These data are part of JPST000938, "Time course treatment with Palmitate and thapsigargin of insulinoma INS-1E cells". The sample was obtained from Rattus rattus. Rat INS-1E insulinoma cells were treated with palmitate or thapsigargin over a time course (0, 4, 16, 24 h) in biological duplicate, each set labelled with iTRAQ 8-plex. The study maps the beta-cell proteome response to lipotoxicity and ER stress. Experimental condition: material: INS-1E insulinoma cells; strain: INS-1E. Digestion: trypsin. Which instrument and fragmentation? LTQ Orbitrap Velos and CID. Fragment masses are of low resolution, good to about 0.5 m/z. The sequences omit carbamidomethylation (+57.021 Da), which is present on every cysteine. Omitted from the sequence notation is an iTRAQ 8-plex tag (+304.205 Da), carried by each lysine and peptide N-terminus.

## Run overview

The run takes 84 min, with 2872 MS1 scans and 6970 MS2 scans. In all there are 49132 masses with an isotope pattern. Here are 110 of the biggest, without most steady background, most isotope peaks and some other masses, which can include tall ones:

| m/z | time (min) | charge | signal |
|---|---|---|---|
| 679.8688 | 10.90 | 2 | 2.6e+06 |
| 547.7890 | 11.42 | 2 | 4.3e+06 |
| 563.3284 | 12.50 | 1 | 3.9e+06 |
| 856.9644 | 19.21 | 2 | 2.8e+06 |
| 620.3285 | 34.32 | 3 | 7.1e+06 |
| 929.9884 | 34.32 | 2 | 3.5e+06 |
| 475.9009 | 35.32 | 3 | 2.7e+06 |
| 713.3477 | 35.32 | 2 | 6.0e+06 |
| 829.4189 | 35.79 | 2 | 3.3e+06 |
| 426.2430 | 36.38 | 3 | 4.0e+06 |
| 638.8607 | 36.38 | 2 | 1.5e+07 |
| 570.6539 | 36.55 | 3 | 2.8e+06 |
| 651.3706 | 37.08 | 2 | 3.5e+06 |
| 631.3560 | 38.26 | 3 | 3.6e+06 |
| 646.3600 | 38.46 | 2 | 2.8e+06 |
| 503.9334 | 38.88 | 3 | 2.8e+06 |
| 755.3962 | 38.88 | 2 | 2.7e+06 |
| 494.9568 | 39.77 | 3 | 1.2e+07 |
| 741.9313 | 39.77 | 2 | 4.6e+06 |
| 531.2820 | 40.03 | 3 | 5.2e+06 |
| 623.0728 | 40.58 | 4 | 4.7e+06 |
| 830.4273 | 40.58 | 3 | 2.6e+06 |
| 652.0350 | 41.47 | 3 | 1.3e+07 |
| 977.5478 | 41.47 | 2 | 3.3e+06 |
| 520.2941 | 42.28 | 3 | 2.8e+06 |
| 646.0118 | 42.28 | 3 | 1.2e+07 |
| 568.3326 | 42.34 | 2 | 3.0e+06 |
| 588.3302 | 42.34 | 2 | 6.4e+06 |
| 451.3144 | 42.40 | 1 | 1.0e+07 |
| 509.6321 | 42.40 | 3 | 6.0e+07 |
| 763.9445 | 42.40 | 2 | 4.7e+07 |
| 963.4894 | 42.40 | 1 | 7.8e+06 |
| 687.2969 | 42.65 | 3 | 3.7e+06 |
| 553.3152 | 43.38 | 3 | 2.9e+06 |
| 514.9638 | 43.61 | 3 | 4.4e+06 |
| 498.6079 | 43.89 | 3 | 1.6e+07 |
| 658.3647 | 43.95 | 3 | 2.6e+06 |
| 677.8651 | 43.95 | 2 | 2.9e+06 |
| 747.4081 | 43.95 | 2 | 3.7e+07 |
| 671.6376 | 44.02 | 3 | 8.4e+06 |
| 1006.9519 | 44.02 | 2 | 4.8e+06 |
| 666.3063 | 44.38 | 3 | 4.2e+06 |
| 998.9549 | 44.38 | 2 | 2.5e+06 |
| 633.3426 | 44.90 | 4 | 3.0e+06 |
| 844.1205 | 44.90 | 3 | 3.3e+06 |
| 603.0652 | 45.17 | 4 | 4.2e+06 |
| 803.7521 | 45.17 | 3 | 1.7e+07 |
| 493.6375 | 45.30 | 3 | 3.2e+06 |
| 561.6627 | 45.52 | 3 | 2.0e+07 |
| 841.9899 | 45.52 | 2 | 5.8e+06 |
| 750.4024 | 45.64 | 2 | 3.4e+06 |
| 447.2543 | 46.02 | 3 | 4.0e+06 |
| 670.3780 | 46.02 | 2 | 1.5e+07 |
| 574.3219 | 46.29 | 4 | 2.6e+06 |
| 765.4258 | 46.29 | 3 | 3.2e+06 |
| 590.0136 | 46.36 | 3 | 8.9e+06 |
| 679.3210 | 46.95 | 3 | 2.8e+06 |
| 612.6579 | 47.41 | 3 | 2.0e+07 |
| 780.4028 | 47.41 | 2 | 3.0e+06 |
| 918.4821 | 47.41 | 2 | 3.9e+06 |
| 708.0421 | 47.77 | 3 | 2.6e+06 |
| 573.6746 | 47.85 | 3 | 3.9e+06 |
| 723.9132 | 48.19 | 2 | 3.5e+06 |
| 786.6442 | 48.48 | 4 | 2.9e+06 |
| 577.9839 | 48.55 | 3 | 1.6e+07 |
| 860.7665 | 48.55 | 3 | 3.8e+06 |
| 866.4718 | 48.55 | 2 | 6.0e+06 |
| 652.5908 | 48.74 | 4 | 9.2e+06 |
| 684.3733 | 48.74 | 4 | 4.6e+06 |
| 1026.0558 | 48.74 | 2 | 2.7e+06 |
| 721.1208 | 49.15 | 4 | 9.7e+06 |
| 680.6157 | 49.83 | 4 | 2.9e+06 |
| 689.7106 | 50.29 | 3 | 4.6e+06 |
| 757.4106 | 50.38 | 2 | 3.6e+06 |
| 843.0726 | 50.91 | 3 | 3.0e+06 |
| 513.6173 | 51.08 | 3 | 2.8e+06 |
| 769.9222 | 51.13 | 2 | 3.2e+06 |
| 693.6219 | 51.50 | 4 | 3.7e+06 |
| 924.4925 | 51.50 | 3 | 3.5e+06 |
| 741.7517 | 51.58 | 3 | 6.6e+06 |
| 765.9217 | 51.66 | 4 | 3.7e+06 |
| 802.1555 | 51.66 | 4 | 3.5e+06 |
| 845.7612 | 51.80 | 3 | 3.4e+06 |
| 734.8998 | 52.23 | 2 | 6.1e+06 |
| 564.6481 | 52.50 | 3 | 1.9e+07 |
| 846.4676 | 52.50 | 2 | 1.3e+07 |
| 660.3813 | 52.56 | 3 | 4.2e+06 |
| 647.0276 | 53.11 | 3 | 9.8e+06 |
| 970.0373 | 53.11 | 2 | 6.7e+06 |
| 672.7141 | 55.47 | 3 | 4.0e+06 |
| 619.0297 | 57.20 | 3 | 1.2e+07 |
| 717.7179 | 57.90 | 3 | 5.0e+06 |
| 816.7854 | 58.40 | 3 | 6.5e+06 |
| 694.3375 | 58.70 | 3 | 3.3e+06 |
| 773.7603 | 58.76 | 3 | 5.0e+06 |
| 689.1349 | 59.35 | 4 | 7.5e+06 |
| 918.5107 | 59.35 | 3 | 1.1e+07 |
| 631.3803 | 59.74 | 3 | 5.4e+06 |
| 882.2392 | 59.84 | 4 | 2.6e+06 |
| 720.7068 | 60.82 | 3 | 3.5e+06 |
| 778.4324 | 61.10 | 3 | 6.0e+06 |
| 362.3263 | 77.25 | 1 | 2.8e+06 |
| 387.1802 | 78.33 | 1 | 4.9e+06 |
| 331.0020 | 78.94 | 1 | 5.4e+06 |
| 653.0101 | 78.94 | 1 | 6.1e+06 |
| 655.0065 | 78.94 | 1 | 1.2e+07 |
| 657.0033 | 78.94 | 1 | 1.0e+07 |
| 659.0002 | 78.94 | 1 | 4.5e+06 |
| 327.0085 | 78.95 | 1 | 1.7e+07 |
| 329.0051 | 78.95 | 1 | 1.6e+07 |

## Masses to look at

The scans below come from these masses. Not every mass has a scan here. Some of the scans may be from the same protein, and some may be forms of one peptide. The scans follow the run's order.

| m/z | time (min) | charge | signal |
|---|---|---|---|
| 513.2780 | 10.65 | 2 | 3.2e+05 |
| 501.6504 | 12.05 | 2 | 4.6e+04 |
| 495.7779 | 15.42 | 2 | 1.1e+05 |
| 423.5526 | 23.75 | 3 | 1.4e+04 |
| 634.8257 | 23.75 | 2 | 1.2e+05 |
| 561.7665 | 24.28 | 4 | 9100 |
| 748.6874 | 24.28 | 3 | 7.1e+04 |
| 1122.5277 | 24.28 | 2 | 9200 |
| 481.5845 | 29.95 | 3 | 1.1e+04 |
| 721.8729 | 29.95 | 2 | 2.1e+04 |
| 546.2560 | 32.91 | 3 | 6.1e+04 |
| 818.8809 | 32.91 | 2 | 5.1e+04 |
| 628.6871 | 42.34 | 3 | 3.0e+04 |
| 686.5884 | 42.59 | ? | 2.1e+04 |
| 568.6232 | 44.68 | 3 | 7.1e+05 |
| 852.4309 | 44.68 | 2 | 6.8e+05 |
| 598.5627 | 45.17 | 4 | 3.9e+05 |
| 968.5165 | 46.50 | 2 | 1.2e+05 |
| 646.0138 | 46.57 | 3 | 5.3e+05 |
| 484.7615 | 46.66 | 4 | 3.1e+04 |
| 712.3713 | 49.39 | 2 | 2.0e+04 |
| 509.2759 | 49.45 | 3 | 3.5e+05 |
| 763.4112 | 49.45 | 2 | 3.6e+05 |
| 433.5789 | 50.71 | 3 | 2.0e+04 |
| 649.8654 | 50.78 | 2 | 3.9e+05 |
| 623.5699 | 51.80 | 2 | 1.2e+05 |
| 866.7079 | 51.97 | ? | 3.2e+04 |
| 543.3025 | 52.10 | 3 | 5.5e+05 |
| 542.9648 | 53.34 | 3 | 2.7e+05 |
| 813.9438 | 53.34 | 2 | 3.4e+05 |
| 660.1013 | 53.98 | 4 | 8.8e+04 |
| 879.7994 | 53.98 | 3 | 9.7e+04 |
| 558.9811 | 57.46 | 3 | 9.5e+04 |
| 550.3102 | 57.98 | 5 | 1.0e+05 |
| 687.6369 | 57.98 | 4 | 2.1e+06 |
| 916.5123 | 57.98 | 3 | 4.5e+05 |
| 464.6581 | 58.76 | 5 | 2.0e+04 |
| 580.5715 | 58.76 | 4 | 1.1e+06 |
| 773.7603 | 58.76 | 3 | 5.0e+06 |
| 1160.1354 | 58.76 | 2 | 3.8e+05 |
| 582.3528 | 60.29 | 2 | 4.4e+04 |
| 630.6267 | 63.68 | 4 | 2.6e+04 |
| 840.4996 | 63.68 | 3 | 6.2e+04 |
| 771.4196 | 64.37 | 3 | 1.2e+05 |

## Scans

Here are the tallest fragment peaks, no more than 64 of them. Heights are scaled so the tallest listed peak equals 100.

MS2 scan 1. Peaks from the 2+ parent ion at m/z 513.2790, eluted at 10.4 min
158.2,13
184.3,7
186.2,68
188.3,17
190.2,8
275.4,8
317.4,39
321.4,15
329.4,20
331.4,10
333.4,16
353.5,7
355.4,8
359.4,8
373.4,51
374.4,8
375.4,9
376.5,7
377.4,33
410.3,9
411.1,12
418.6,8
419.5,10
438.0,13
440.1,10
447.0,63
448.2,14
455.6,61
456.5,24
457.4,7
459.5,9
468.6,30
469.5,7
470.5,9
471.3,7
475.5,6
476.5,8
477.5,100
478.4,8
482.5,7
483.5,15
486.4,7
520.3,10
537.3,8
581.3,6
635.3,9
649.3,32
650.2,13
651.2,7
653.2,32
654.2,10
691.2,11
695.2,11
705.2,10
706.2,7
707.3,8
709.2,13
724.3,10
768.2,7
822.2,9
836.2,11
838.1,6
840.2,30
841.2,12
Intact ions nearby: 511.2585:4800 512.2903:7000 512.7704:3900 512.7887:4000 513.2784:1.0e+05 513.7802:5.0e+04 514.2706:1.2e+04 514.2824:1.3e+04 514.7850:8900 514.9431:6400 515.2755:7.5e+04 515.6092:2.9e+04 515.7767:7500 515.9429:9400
Potential peptides: unidentified

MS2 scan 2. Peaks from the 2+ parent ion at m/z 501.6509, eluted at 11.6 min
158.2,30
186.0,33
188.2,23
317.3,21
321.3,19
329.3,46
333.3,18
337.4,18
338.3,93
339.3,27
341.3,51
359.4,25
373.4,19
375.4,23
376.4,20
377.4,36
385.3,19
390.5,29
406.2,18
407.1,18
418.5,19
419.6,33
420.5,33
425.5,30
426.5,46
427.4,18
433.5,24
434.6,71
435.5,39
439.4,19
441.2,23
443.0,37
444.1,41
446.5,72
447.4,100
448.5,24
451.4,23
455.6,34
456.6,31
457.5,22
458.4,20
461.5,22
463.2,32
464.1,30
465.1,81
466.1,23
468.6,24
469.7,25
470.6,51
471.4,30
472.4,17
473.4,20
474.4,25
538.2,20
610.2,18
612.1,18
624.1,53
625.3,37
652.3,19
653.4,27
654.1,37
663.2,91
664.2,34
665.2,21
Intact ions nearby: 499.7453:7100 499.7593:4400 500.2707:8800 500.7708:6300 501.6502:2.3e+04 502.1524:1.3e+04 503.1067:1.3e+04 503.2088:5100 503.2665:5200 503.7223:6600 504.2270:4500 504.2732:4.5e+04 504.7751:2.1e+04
Potential peptides: unknown

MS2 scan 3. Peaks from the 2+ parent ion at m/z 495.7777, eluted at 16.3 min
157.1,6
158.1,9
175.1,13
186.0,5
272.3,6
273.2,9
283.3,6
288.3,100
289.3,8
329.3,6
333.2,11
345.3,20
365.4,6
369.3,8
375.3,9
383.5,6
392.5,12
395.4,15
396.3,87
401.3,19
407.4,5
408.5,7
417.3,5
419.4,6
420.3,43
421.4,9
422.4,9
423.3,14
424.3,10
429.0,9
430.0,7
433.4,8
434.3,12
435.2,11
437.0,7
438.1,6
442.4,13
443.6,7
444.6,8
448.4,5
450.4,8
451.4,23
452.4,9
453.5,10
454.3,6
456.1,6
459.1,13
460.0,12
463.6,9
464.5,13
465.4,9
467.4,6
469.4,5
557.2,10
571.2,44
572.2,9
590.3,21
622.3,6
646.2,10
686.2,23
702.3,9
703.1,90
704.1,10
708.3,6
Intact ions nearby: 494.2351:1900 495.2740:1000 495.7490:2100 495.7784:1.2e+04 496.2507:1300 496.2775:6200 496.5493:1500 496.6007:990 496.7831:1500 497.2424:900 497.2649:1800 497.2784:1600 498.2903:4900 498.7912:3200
Potential peptides: none found

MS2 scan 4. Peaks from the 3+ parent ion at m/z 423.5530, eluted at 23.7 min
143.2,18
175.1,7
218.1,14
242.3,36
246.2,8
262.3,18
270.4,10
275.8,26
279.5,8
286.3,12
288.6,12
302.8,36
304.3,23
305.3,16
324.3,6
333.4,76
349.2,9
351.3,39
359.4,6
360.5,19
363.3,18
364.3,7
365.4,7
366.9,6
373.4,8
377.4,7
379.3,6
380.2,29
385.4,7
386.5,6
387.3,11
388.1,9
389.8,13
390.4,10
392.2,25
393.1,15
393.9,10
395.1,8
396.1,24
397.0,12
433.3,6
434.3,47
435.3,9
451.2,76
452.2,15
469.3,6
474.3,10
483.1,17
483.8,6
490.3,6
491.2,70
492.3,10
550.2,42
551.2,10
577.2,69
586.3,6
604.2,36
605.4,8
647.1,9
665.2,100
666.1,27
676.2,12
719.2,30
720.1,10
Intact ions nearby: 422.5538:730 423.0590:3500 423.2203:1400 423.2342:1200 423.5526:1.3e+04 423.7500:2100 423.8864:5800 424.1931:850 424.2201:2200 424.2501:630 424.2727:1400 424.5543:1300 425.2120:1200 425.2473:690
Potential peptides:
1) EGLDVM(ox)ER | 0.99
Fragment assignments: 175.1 -> y1 | 275.8 -> y4++ | 304.3 -> y2 | 333.4 -> y5++ | 351.3 -> b4-H2O++ | 360.5 -> b4++ | 389.8 -> y6++ | 433.3 -> y3-H2O | 434.3 -> b1 | 435.3 -> b1 isotope | 451.2 -> y3 | 452.2 -> y3 isotope | 491.2 -> b2 | 492.3 -> b2 isotope | 550.2 -> y4 | 551.2 -> y4 isotope | 586.3 -> b3-H2O | 604.2 -> b3 | 605.4 -> b3 isotope | 665.2 -> y5 | 666.1 -> y5 isotope | 719.2 -> b4 | 720.1 -> b4 isotope

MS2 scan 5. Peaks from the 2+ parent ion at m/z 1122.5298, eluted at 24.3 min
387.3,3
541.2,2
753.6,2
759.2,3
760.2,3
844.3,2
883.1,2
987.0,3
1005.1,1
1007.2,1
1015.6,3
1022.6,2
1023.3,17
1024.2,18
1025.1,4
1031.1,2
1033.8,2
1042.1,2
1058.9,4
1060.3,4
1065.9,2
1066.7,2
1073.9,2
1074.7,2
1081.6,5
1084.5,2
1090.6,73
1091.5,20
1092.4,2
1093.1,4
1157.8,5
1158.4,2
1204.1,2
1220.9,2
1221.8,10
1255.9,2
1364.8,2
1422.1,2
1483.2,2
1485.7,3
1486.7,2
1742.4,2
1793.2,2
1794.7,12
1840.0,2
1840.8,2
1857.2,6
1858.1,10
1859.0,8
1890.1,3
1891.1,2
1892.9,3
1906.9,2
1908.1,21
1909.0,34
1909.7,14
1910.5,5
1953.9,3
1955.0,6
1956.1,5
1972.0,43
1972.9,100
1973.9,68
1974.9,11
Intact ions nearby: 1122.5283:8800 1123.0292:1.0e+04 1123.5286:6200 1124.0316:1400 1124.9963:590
Potential peptides:
1) VRGQYDEM(ox)GESVADDPR | 0.90
Fragment assignments: 387.3 -> y3 | 1221.8 -> y11 | 1485.7 -> b10 | 1486.7 -> b10 isotope | 1840.0 -> b14-H2O | 1858.1 -> b14 | 1859.0 -> b14 isotope | 1955.0 -> b15-H2O | 1972.9 -> b15 | 1973.9 -> b15 isotope

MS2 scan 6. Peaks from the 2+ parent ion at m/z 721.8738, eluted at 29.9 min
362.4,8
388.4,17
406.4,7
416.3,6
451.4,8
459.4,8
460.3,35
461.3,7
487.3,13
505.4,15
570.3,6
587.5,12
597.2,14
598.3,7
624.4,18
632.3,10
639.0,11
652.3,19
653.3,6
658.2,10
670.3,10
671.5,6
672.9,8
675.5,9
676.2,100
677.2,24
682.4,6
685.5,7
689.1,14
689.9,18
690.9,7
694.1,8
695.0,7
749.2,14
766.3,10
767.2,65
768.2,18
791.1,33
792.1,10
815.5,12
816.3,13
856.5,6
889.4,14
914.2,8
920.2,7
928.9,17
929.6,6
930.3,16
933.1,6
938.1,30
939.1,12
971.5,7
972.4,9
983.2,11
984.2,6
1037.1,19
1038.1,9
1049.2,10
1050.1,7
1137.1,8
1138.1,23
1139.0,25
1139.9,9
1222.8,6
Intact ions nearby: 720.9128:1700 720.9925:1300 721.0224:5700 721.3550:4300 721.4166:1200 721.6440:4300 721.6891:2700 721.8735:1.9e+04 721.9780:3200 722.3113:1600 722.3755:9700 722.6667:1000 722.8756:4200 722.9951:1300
Potential peptides:
1) TVFN(deam)SETPSR | 0.95
Fragment assignments: 460.3 -> y4 | 461.3 -> y4 isotope | 487.3 -> b2-H2O | 505.4 -> b2 | 624.4 -> a3 | 652.3 -> b3 | 653.3 -> b3 isotope | 658.2 -> y6-H2O | 676.2 -> y6 | 677.2 -> y6 isotope | 749.2 -> b4-H2O | 767.2 -> b4 | 768.2 -> b4 isotope | 791.1 -> y7 | 792.1 -> y7 isotope | 920.2 -> y8-H2O | 938.1 -> y8 | 939.1 -> y8 isotope | 983.2 -> b6 | 984.2 -> b6 isotope

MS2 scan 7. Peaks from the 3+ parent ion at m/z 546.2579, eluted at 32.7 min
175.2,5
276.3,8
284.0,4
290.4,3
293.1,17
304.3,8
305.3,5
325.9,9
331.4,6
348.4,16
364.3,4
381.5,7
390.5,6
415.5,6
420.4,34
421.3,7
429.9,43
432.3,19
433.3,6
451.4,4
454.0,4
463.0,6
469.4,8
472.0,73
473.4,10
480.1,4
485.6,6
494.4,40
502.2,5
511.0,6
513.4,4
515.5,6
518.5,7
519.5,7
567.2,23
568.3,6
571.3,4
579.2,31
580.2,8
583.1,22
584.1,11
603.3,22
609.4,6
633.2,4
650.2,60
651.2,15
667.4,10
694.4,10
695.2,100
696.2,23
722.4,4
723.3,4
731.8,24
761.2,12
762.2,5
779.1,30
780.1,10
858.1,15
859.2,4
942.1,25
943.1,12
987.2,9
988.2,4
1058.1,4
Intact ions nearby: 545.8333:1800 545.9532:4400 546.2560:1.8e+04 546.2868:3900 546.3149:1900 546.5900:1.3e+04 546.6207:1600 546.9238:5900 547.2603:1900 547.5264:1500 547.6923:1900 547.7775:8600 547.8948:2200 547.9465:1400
Potential peptides:
1) DFQYEAM(ox)QER | 0.99
Fragment assignments: 175.2 -> y1 | 325.9 -> y5++ | 429.9 -> b4++ | 432.3 -> y3 | 433.3 -> y3 isotope | 472.0 -> y7++ | 494.4 -> b5++ | 567.2 -> b2 | 568.3 -> b2 isotope | 579.2 -> y4 | 580.2 -> y4 isotope | 603.3 -> b7++ | 609.4 -> y9++ | 650.2 -> y5 | 651.2 -> y5 isotope | 667.4 -> b8++ | 695.2 -> b3 | 696.2 -> b3 isotope | 731.8 -> b9++ | 761.2 -> y6-H2O | 779.1 -> y6 | 780.1 -> y6 isotope | 858.1 -> b4 | 859.2 -> b4 isotope | 942.1 -> y7 | 943.1 -> y7 isotope | 987.2 -> b5 | 988.2 -> b5 isotope

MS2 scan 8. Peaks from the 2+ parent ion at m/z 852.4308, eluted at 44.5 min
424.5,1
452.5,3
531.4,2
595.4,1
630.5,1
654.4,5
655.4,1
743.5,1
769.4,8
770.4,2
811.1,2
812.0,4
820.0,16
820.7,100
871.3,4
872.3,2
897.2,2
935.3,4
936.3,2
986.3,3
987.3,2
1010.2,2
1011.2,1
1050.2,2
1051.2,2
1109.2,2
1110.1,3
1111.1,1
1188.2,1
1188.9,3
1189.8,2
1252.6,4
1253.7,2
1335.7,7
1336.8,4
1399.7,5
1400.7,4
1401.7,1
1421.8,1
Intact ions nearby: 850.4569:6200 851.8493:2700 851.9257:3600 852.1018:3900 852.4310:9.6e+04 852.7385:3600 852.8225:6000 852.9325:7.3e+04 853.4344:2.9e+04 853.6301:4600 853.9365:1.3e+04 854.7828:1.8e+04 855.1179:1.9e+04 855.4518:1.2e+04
Potential peptides:
1) FSDDQLVSM(ox)SVR | 0.90
Fragment assignments: 654.4 -> b3 | 655.4 -> b3 isotope | 769.4 -> b4 | 770.4 -> b4 isotope | 935.3 -> y8 | 936.3 -> y8 isotope | 1252.6 -> y11 | 1253.7 -> y11 isotope

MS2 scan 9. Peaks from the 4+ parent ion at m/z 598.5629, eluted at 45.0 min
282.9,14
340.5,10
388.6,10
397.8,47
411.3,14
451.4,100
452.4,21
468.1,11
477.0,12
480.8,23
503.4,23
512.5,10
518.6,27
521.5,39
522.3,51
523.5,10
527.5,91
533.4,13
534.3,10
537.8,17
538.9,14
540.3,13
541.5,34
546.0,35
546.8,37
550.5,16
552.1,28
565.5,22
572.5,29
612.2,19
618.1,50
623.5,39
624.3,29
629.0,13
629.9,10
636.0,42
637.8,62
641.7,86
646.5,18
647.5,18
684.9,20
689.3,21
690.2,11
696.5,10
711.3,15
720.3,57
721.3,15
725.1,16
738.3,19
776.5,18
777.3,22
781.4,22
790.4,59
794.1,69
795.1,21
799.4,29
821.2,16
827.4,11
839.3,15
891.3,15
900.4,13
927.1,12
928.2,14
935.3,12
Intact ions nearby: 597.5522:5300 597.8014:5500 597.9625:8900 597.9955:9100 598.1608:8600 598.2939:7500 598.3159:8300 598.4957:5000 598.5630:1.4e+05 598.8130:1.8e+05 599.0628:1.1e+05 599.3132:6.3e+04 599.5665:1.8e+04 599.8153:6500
Potential peptides:
1) M(ox)S(-h2o)ASDPNSSIFLTDTAK | 0.30
2) M(ox)SAS(-h2o)DPNSSIFLTDTAK | 0.30
3) M(ox)SASD(-h2o)PNSSIFLTDTAK | 0.20
These differ only in where the modification sits.
Fragment assignments for the leading candidate: 451.4 -> y1 | 503.4 -> b2-H2O or b7++ | 521.5 -> b2 | 522.3 -> y2 | 523.5 -> y2 isotope | 546.8 -> b8++ | 623.5 -> y3 | 637.8 -> b10-H2O++ | 720.3 -> b11++ | 799.4 -> y12++ | 827.4 -> b13++ | 891.3 -> b6

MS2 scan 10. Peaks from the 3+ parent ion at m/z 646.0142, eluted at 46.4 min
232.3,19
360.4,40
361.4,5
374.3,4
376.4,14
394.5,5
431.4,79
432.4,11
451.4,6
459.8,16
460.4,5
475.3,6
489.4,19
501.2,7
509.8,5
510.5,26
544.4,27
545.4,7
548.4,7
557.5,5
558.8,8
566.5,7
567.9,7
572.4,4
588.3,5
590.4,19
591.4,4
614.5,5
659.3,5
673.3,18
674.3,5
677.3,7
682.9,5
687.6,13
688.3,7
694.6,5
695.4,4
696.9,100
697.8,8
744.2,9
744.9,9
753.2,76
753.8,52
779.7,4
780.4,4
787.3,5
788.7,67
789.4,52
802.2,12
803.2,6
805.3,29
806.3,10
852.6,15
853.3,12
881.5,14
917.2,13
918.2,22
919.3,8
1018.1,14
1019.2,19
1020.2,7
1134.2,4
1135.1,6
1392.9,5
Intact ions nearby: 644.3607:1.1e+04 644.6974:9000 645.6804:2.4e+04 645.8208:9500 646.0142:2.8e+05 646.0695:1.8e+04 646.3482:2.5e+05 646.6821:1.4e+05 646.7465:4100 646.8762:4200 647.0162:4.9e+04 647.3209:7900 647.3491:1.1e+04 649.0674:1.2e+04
Potential peptides:
1) ALTSQLTDEELAQGR | 0.99
Fragment assignments: 232.3 -> y2 | 360.4 -> y3 | 361.4 -> y3 isotope | 376.4 -> b1 | 431.4 -> y4 | 432.4 -> y4 isotope | 489.4 -> b2 | 509.8 -> y9++ | 510.5 -> b7++ | 544.4 -> y5 | 545.4 -> y5 isotope | 558.8 -> b8-H2O++ | 566.5 -> y10++ | 567.9 -> b8++ | 572.4 -> b3-H2O | 590.4 -> b3 | 591.4 -> b3 isotope | 659.3 -> b4-H2O | 673.3 -> y6 | 674.3 -> y6 isotope | 677.3 -> b4 | 696.9 -> b10++ | 744.9 -> b11-H2O++ or b11-NH3++ | 753.2 -> b11++ | 788.7 -> b12++ | 802.2 -> y7 | 803.2 -> y7 isotope | 805.3 -> b5 | 806.3 -> b5 isotope | 853.3 -> b13++ | 881.5 -> b14++ | 917.2 -> y8

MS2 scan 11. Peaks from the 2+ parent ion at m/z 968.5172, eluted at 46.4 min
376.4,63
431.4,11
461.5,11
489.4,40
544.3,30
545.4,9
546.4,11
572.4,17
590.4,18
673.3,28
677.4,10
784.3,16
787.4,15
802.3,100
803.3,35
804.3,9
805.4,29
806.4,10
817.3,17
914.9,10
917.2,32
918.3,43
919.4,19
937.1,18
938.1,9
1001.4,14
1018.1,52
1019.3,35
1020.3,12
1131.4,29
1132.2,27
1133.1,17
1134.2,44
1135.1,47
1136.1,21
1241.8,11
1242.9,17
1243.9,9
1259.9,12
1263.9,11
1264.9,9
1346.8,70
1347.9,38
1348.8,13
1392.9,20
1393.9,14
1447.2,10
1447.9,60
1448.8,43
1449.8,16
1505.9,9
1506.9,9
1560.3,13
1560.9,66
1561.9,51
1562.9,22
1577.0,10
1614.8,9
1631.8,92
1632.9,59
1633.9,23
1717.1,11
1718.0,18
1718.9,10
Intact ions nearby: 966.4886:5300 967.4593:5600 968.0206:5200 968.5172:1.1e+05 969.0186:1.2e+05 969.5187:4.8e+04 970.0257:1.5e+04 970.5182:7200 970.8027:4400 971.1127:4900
The same neutral mass as scan 10, in a different charge state and at about the same time. Shared peaks include scan 10's b2, b3, b4, b5, y5, y6, y7 and y8.
Potential peptides:
1) ALTSQLTDEELAQGR | 0.99
Fragment assignments: 376.4 -> b1 | 489.4 -> b2 | 544.3 -> y5 | 545.4 -> y5 isotope | 572.4 -> b3-H2O | 590.4 -> b3 | 673.3 -> y6 | 677.4 -> b4 | 784.3 -> y7-H2O | 787.4 -> b5-H2O | 802.3 -> y7 | 803.3 -> y7 isotope | 805.4 -> b5 | 806.4 -> b5 isotope | 917.2 -> y8 | 918.3 -> b6 | 919.4 -> b6 isotope | 1001.4 -> b7-H2O or y9-NH3 | 1018.1 -> y9 | 1019.3 -> y9 isotope | 1131.4 -> y10 | 1346.8 -> y12 | 1347.9 -> y12 isotope | 1447.9 -> y13 | 1448.8 -> y13 isotope | 1505.9 -> b11 | 1506.9 -> b11 isotope | 1560.9 -> y14 | 1561.9 -> y14 isotope | 1577.0 -> b12

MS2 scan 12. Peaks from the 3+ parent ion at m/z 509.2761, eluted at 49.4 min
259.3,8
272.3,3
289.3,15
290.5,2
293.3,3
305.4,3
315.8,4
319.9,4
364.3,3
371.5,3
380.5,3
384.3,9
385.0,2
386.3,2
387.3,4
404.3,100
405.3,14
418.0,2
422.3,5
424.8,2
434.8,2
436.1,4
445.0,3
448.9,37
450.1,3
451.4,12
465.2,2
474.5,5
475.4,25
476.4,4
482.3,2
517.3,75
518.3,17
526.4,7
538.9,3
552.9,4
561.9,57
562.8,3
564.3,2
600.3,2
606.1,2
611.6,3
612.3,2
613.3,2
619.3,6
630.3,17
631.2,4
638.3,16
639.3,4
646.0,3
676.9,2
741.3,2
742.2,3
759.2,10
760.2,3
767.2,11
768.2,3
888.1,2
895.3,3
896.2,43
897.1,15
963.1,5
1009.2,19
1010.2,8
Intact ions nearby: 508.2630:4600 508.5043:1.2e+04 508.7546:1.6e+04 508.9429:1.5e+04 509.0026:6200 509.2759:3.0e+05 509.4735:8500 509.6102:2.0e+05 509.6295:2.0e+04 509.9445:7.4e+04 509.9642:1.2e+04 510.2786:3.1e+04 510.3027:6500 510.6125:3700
Potential peptides:
1) VAYEELLDNR | 0.99
Fragment assignments: 289.3 -> y2 | 315.8 -> y5++ | 384.3 -> b4++ | 404.3 -> y3 or b1 | 448.9 -> b5++ | 475.4 -> b2 | 476.4 -> b2 isotope | 517.3 -> y4 | 518.3 -> y4 isotope | 526.4 -> y8++ | 561.9 -> y9++ or b7++ | 619.3 -> b8++ | 630.3 -> y5 | 631.2 -> y5 isotope | 638.3 -> b3 | 639.3 -> b3 isotope | 759.2 -> y6 | 760.2 -> y6 isotope | 767.2 -> b4 | 768.2 -> b4 isotope | 896.2 -> b5 | 897.1 -> b5 isotope

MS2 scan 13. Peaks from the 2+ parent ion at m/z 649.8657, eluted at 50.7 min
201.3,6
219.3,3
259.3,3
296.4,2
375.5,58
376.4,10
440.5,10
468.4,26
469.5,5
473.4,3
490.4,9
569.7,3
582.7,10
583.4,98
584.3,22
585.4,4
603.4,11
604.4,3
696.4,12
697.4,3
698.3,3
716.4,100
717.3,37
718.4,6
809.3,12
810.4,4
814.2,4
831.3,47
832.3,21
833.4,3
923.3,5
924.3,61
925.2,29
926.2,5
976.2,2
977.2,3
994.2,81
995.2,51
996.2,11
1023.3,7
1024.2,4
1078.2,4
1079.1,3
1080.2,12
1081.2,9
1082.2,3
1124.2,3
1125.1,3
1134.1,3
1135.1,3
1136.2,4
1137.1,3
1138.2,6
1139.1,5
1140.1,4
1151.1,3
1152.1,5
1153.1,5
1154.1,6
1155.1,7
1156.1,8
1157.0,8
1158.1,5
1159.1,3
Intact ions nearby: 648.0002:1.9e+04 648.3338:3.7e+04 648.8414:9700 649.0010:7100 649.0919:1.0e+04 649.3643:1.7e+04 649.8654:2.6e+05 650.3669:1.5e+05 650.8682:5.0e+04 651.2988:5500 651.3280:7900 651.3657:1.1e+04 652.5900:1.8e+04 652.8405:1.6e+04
Potential peptides:
1) YDLLDVTR | 0.99
Fragment assignments: 375.5 -> y3 | 376.4 -> y3 isotope | 440.5 -> a1 | 468.4 -> b1 | 469.5 -> b1 isotope | 490.4 -> y4 | 583.4 -> b2 | 584.3 -> b2 isotope | 603.4 -> y5 | 604.4 -> y5 isotope | 696.4 -> b3 | 697.4 -> b3 isotope | 716.4 -> y6 | 717.3 -> y6 isotope | 809.3 -> b4 | 810.4 -> b4 isotope | 831.3 -> y7 | 832.3 -> y7 isotope | 924.3 -> b5 | 925.2 -> b5 isotope

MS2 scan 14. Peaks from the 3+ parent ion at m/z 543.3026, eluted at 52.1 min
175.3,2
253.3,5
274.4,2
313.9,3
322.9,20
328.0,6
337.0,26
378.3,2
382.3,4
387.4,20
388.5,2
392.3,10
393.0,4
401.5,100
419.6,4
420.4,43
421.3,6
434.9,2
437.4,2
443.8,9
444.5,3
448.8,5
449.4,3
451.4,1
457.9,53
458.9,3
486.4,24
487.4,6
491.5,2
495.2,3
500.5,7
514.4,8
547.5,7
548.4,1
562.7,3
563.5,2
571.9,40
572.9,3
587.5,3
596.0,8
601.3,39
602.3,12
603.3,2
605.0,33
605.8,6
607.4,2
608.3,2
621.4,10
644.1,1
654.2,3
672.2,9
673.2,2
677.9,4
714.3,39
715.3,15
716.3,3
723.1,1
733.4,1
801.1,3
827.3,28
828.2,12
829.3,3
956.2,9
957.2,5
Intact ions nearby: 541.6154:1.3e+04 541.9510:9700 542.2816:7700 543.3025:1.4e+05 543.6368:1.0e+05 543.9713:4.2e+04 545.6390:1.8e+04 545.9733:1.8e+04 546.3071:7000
Potential peptides:
1) DDHELIDVLVR | 0.99
Fragment assignments: 337.0 -> b3++ | 387.4 -> y3 | 388.5 -> y3 isotope | 392.3 -> a1 or b4-H2O++ | 401.5 -> b4++ | 420.4 -> b1 | 421.3 -> b1 isotope | 457.9 -> b5++ | 486.4 -> y4 | 487.4 -> y4 isotope | 514.4 -> b6++ | 547.5 -> y9++ | 571.9 -> b7++ | 601.3 -> y5 | 602.3 -> y5 isotope | 605.0 -> y10++ | 621.4 -> b8++ | 654.2 -> b3-H2O | 672.2 -> b3 | 673.2 -> b3 isotope | 677.9 -> b9++ | 714.3 -> y6 | 715.3 -> y6 isotope | 827.3 -> y7 | 828.2 -> y7 isotope

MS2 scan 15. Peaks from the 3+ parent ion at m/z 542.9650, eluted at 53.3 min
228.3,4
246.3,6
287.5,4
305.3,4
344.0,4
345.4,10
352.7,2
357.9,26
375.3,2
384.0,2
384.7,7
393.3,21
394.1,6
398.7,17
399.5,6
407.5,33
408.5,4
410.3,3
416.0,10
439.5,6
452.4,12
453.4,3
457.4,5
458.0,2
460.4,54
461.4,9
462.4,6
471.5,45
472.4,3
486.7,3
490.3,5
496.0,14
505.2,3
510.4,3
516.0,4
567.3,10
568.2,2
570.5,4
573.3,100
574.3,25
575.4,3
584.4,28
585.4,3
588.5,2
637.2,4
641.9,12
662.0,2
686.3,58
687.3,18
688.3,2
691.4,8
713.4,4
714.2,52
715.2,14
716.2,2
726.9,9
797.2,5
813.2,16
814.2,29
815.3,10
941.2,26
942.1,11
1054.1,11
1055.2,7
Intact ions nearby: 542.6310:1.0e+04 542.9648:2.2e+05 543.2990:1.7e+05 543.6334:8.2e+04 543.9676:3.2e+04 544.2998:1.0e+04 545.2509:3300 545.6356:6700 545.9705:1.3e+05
Potential peptides:
1) FDM(ox)VQLIDVAR | 0.99
Fragment assignments: 398.7 -> y7-H2O++ | 407.5 -> y7++ | 452.4 -> b1 | 453.4 -> b1 isotope | 457.4 -> y8++ | 460.4 -> y4 | 461.4 -> y4 isotope | 471.5 -> b5++ | 567.3 -> b2 | 568.2 -> b2 isotope | 573.3 -> y5 | 574.3 -> y5 isotope | 584.4 -> b7++ | 641.9 -> b8++ | 686.3 -> y6 or a3 | 691.4 -> b9++ | 714.2 -> b3 | 715.2 -> b3 isotope | 726.9 -> b10++ | 813.2 -> b4 | 814.2 -> y7 | 815.3 -> y7 isotope | 941.2 -> b5 | 942.1 -> b5 isotope

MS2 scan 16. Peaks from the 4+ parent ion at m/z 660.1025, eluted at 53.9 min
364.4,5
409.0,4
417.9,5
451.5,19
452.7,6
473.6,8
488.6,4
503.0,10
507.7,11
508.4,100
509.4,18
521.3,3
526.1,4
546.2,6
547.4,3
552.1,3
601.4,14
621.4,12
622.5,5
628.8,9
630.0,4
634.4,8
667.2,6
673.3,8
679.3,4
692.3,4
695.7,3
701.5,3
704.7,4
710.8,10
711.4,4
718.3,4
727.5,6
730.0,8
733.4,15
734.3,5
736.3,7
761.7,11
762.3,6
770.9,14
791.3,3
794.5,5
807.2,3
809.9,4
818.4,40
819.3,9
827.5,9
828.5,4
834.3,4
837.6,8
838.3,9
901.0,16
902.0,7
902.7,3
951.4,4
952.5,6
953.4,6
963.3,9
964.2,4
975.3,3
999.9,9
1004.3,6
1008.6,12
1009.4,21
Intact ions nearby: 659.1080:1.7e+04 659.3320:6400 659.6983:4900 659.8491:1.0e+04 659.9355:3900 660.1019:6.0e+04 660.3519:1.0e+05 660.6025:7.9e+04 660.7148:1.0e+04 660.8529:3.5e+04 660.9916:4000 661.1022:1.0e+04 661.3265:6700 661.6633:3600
Potential peptides:
1) SELVTESQM(ox)QSIFTDIGK | 0.99
Fragment assignments: 451.5 -> y1 | 508.4 -> y2 | 509.4 -> y2 isotope | 521.3 -> b2 | 621.4 -> y3 | 622.5 -> y3 isotope | 634.4 -> b3 | 733.4 -> b4 | 734.3 -> b4 isotope | 736.3 -> y4 | 770.9 -> b11++ | 794.5 -> y11++ | 818.4 -> b12-H2O++ | 827.5 -> b12++ | 837.6 -> y5 | 838.3 -> y12++ | 901.0 -> b13++ | 999.9 -> b15-H2O++ | 1009.4 -> b15++

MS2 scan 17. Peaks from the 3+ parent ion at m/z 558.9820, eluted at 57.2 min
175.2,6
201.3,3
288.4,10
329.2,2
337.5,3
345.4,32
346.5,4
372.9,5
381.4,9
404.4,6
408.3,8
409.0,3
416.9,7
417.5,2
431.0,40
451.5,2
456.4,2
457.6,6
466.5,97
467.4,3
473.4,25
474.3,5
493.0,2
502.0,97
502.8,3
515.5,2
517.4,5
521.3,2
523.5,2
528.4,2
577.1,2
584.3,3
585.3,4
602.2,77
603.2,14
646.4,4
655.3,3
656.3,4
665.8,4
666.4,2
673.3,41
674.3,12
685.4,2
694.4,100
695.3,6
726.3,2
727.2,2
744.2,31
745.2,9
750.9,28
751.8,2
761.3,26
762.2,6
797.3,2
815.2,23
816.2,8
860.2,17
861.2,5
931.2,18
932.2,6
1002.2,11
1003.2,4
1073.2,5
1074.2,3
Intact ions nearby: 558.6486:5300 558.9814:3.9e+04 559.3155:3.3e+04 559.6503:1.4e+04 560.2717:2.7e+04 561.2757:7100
Potential peptides:
1) VLEDVAAAEQGLR | 0.99
Fragment assignments: 408.3 -> y8++ | 466.5 -> b6++ | 473.4 -> y4 | 474.3 -> y4 isotope | 502.0 -> b7++ | 517.4 -> b2 | 602.2 -> y5 | 603.2 -> y5 isotope | 646.4 -> b3 | 665.8 -> b10++ | 673.3 -> y6 | 674.3 -> y6 isotope | 694.4 -> b11++ | 726.3 -> y7-H2O | 744.2 -> y7 | 745.2 -> y7 isotope | 750.9 -> b12++ | 761.3 -> b4 | 762.2 -> b4 isotope | 815.2 -> y8 | 816.2 -> y8 isotope | 860.2 -> b5 | 861.2 -> b5 isotope | 931.2 -> b6 | 932.2 -> b6 isotope | 1002.2 -> b7 | 1003.2 -> b7 isotope

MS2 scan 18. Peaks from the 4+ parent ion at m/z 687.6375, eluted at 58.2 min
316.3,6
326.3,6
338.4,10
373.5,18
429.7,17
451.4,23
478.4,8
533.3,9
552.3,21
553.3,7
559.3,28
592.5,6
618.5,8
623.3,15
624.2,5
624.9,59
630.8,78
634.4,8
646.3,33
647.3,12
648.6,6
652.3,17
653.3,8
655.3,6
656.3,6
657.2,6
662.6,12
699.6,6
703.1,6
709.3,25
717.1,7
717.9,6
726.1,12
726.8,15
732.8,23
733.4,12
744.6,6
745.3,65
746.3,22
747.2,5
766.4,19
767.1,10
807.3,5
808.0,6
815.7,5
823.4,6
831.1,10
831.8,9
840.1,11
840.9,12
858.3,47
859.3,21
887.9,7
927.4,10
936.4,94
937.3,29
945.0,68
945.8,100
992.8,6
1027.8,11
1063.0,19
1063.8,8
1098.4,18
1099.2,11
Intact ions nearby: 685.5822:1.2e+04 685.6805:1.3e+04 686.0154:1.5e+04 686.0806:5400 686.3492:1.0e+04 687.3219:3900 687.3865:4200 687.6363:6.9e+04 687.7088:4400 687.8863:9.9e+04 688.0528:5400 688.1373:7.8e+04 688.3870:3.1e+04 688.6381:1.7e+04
Potential peptides:
1) DILVLPLDLTDTSSHEAATK | 0.99
Fragment assignments: 451.4 -> y1 | 533.3 -> b2 | 552.3 -> y2 | 553.3 -> y2 isotope | 618.5 -> y9++ or a3 | 623.3 -> y3 | 624.2 -> y3 isotope | 630.8 -> y15+++ | 646.3 -> b3 | 647.3 -> b3 isotope | 699.6 -> b10++ | 726.8 -> y11++ | 745.3 -> b4 | 746.3 -> b4 isotope | 823.4 -> y5 | 840.9 -> y13++ | 858.3 -> b5 | 859.3 -> b5 isotope | 887.9 -> y14-H2O++ | 936.4 -> y15-H2O++ | 945.8 -> y15++ | 1027.8 -> b16++ | 1063.0 -> b17++ | 1098.4 -> b18++

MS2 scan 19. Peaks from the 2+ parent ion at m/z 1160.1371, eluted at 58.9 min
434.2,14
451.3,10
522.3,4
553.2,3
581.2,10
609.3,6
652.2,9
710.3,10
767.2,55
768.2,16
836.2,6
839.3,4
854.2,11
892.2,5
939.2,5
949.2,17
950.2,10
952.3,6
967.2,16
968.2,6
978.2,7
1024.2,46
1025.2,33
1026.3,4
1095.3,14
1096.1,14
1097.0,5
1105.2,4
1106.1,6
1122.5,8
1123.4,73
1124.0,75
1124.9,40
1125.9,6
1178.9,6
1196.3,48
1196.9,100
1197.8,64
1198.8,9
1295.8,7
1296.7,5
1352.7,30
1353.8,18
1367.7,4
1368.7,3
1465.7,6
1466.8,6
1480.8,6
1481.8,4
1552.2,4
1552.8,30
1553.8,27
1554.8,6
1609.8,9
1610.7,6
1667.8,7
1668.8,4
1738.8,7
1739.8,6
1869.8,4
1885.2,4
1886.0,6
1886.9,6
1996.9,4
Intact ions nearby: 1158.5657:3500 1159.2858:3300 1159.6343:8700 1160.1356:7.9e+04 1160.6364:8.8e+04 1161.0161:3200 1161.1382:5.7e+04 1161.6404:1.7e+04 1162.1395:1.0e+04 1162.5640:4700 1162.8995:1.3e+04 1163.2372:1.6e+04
Potential peptides:
1) EFADSLGVPFLETSAK | 0.99
Fragment assignments: 434.2 -> b1 | 451.3 -> y1 | 522.3 -> y2 | 553.2 -> a2 | 581.2 -> b2 | 609.3 -> y3 | 652.2 -> b3 | 710.3 -> y4 | 767.2 -> b4 | 768.2 -> b4 isotope | 836.2 -> b5-H2O | 839.3 -> y5 | 854.2 -> b5 | 949.2 -> b6-H2O | 950.2 -> b6-H2O isotope | 952.3 -> y6 | 967.2 -> b6 | 968.2 -> b6 isotope | 1024.2 -> b7 | 1025.2 -> b7 isotope | 1123.4 -> b8 | 1196.9 -> y8 | 1197.8 -> y8 isotope | 1295.8 -> y9 | 1296.7 -> y9 isotope | 1352.7 -> y10 | 1353.8 -> y10 isotope | 1367.7 -> b10 | 1368.7 -> b10 isotope | 1465.7 -> y11 | 1466.8 -> y11 isotope | 1480.8 -> b11 | 1481.8 -> b11 isotope | 1552.8 -> y12 | 1553.8 -> y12 isotope | 1609.8 -> b12 | 1610.7 -> b12 isotope | 1667.8 -> y13 | 1668.8 -> y13 isotope | 1738.8 -> y14 | 1739.8 -> y14 isotope | 1886.0 -> y15 | 1886.9 -> y15 isotope

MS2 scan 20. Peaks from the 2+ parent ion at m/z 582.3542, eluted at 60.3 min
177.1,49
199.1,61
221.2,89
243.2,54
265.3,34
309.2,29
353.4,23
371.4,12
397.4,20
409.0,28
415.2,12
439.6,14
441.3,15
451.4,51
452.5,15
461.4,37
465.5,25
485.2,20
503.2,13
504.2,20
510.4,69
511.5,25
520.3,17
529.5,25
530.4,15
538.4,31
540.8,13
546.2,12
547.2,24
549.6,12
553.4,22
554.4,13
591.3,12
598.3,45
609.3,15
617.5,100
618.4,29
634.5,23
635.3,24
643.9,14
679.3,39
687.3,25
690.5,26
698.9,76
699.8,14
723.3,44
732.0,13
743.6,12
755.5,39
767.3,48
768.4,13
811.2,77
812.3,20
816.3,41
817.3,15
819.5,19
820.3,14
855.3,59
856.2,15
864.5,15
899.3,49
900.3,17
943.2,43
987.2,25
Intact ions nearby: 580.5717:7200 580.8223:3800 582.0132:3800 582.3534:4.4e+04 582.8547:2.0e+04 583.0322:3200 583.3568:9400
Potential peptides: no confident match

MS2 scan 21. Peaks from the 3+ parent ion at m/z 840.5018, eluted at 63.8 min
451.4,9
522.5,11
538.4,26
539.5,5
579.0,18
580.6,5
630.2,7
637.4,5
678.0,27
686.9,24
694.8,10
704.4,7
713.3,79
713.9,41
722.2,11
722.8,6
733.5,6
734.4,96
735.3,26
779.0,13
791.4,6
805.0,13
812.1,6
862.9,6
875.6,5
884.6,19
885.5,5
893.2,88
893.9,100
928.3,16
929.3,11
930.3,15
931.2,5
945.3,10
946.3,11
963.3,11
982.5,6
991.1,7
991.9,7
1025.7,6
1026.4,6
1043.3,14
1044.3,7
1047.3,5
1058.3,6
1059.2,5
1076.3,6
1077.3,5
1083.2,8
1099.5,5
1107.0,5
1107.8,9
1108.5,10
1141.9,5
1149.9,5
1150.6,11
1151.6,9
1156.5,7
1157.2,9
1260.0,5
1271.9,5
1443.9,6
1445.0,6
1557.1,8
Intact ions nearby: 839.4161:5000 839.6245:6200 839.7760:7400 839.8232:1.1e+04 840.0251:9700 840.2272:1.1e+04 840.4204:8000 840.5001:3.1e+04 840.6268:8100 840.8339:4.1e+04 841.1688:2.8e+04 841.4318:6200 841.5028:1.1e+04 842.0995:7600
Potential peptides:
1) DLNGILLLDTALQTPVSK | 0.99
Fragment assignments: 538.4 -> y2 | 539.5 -> y2 isotope | 630.2 -> b3-NH3 | 637.4 -> y3 | 678.0 -> b10-H2O++ | 686.9 -> b10++ | 713.3 -> b11-H2O++ | 722.2 -> b11++ | 734.4 -> y4 | 735.3 -> y4 isotope | 779.0 -> b12++ | 884.6 -> b14-H2O++ | 893.9 -> b14++ | 928.3 -> y15-NH3++ or y15-H2O++ | 930.3 -> b6 | 931.2 -> b6 isotope | 945.3 -> y6-H2O | 946.3 -> y6-NH3 | 963.3 -> y6 | 982.5 -> b16-H2O++ | 1043.3 -> b7 | 1044.3 -> b7 isotope | 1076.3 -> y7 | 1077.3 -> y7 isotope | 1156.5 -> b8

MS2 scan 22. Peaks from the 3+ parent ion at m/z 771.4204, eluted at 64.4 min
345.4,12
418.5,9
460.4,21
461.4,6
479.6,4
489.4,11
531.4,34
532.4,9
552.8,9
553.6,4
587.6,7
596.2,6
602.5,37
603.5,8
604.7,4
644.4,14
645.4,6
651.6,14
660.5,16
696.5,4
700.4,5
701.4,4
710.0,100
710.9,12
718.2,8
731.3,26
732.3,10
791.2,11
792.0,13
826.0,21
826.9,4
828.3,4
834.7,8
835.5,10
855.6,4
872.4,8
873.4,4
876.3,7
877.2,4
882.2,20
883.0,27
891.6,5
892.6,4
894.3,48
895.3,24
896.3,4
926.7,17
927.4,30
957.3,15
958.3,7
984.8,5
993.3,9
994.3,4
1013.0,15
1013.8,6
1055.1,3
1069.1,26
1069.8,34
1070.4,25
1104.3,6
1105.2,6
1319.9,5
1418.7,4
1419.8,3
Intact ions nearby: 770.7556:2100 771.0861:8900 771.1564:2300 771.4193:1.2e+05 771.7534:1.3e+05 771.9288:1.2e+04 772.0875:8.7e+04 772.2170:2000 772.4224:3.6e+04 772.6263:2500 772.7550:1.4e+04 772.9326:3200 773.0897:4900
Potential peptides:
1) IALPEEFSQVYSLADGIR | 0.99
Fragment assignments: 345.4 -> y3 | 418.5 -> b1 | 460.4 -> y4 | 489.4 -> b2 | 531.4 -> y5 | 532.4 -> y5 isotope | 602.5 -> b3 | 603.5 -> b3 isotope | 644.4 -> y6 | 645.4 -> y6 isotope | 651.6 -> b9-H2O++ | 660.5 -> b9++ | 710.0 -> b10++ | 731.3 -> y7 | 732.3 -> y7 isotope | 826.0 -> b12-H2O++ | 891.6 -> b13++ | 894.3 -> y8 | 895.3 -> y8 isotope | 927.4 -> b14++ | 984.8 -> b15++ | 1013.0 -> b16++ | 1069.8 -> b17++ | 1319.9 -> b9 | 1418.7 -> b10 | 1419.8 -> b10 isotope

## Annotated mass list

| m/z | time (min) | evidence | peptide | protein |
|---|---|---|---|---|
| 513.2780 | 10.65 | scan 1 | no label | - |
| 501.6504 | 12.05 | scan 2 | no label | - |
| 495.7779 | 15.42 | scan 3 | no label | - |
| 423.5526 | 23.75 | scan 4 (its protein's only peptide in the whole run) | EGLDVM(ox)ER | Marchf5 (rests on one peptide) |
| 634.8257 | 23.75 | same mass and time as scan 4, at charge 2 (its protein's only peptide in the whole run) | EGLDVM(ox)ER | Marchf5 (rests on one peptide) |
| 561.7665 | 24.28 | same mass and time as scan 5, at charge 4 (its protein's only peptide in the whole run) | VRGQYDEM(ox)GESVADDPR | Pclo (rests on one peptide) |
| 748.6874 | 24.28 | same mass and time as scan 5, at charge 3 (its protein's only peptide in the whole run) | VRGQYDEM(ox)GESVADDPR | Pclo (rests on one peptide) |
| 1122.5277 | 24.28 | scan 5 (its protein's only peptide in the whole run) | VRGQYDEM(ox)GESVADDPR | Pclo (rests on one peptide) |
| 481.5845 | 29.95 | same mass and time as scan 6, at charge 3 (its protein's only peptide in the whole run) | TVFN(deam)SETPSR | Tom1 (rests on one peptide) |
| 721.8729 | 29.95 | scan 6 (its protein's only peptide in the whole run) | TVFN(deam)SETPSR | Tom1 (rests on one peptide) |
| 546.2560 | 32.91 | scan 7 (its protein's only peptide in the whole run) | DFQYEAM(ox)QER | Tfip11 (rests on one peptide) |
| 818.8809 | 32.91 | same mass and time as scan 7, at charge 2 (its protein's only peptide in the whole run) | DFQYEAM(ox)QER | Tfip11 (rests on one peptide) |
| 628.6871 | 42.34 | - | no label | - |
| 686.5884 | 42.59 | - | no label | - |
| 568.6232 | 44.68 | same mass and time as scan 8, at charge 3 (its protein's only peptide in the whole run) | FSDDQLVSM(ox)SVR | Mafa (or a close relative) (rests on one peptide) |
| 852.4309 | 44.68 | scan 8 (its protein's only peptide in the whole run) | FSDDQLVSM(ox)SVR | Mafa (or a close relative) (rests on one peptide) |
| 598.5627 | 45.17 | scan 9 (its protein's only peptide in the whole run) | M(ox)S(-h2o)ASDPNSSIFLTDTAK (site uncertain) | Wars1 (rests on one peptide) |
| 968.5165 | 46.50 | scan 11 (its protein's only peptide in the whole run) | ALTSQLTDEELAQGR | Me2 (rests on one peptide) |
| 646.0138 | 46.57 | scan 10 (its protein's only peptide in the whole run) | ALTSQLTDEELAQGR | Me2 (rests on one peptide) |
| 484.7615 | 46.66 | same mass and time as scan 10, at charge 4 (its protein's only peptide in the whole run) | ALTSQLTDEELAQGR | Me2 (rests on one peptide) |
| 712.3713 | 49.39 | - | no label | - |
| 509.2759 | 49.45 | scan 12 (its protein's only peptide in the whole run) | VAYEELLDNR | Sez6l2 (rests on one peptide) |
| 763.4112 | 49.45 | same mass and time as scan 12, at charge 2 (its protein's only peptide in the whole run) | VAYEELLDNR | Sez6l2 (rests on one peptide) |
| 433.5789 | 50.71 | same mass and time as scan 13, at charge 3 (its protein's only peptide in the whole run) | YDLLDVTR | Naglu (rests on one peptide) |
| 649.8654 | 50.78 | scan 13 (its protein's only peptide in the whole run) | YDLLDVTR | Naglu (rests on one peptide) |
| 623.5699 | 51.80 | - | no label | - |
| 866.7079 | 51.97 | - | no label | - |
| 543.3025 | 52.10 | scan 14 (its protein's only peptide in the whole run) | DDHELIDVLVR | Skic3 (rests on one peptide) |
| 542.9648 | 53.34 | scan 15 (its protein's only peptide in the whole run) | FDM(ox)VQLIDVAR | Araf (rests on one peptide) |
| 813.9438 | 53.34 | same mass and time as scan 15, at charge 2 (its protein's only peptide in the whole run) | FDM(ox)VQLIDVAR | Araf (rests on one peptide) |
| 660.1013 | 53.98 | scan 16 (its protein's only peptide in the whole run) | SELVTESQM(ox)QSIFTDIGK | Nup160 (rests on one peptide) |
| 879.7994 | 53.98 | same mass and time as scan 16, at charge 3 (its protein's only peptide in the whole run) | SELVTESQM(ox)QSIFTDIGK | Nup160 (rests on one peptide) |
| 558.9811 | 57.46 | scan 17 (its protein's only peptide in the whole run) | VLEDVAAAEQGLR | Dapk3 (rests on one peptide) |
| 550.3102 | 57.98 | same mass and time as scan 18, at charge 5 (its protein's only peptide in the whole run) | DILVLPLDLTDTSSHEAATK | Dhrs7 (rests on one peptide) |
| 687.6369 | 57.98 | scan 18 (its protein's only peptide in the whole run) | DILVLPLDLTDTSSHEAATK | Dhrs7 (rests on one peptide) |
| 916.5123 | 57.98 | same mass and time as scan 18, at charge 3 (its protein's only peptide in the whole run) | DILVLPLDLTDTSSHEAATK | Dhrs7 (rests on one peptide) |
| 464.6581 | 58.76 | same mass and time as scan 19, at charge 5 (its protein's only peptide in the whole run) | EFADSLGVPFLETSAK | Rab1b (rests on one peptide) |
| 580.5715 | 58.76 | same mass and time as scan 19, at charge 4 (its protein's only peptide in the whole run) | EFADSLGVPFLETSAK | Rab1b (rests on one peptide) |
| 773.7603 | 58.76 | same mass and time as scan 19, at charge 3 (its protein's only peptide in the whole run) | EFADSLGVPFLETSAK | Rab1b (rests on one peptide) |
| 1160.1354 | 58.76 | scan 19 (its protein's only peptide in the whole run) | EFADSLGVPFLETSAK | Rab1b (rests on one peptide) |
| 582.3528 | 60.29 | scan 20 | no label | - |
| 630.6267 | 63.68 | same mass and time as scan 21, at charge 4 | DLNGILLLDTALQTPVSK | Birc6 |
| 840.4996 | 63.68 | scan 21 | DLNGILLLDTALQTPVSK | Birc6 |
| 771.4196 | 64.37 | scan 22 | IALPEEFSQVYSLADGIR | Zzef1 |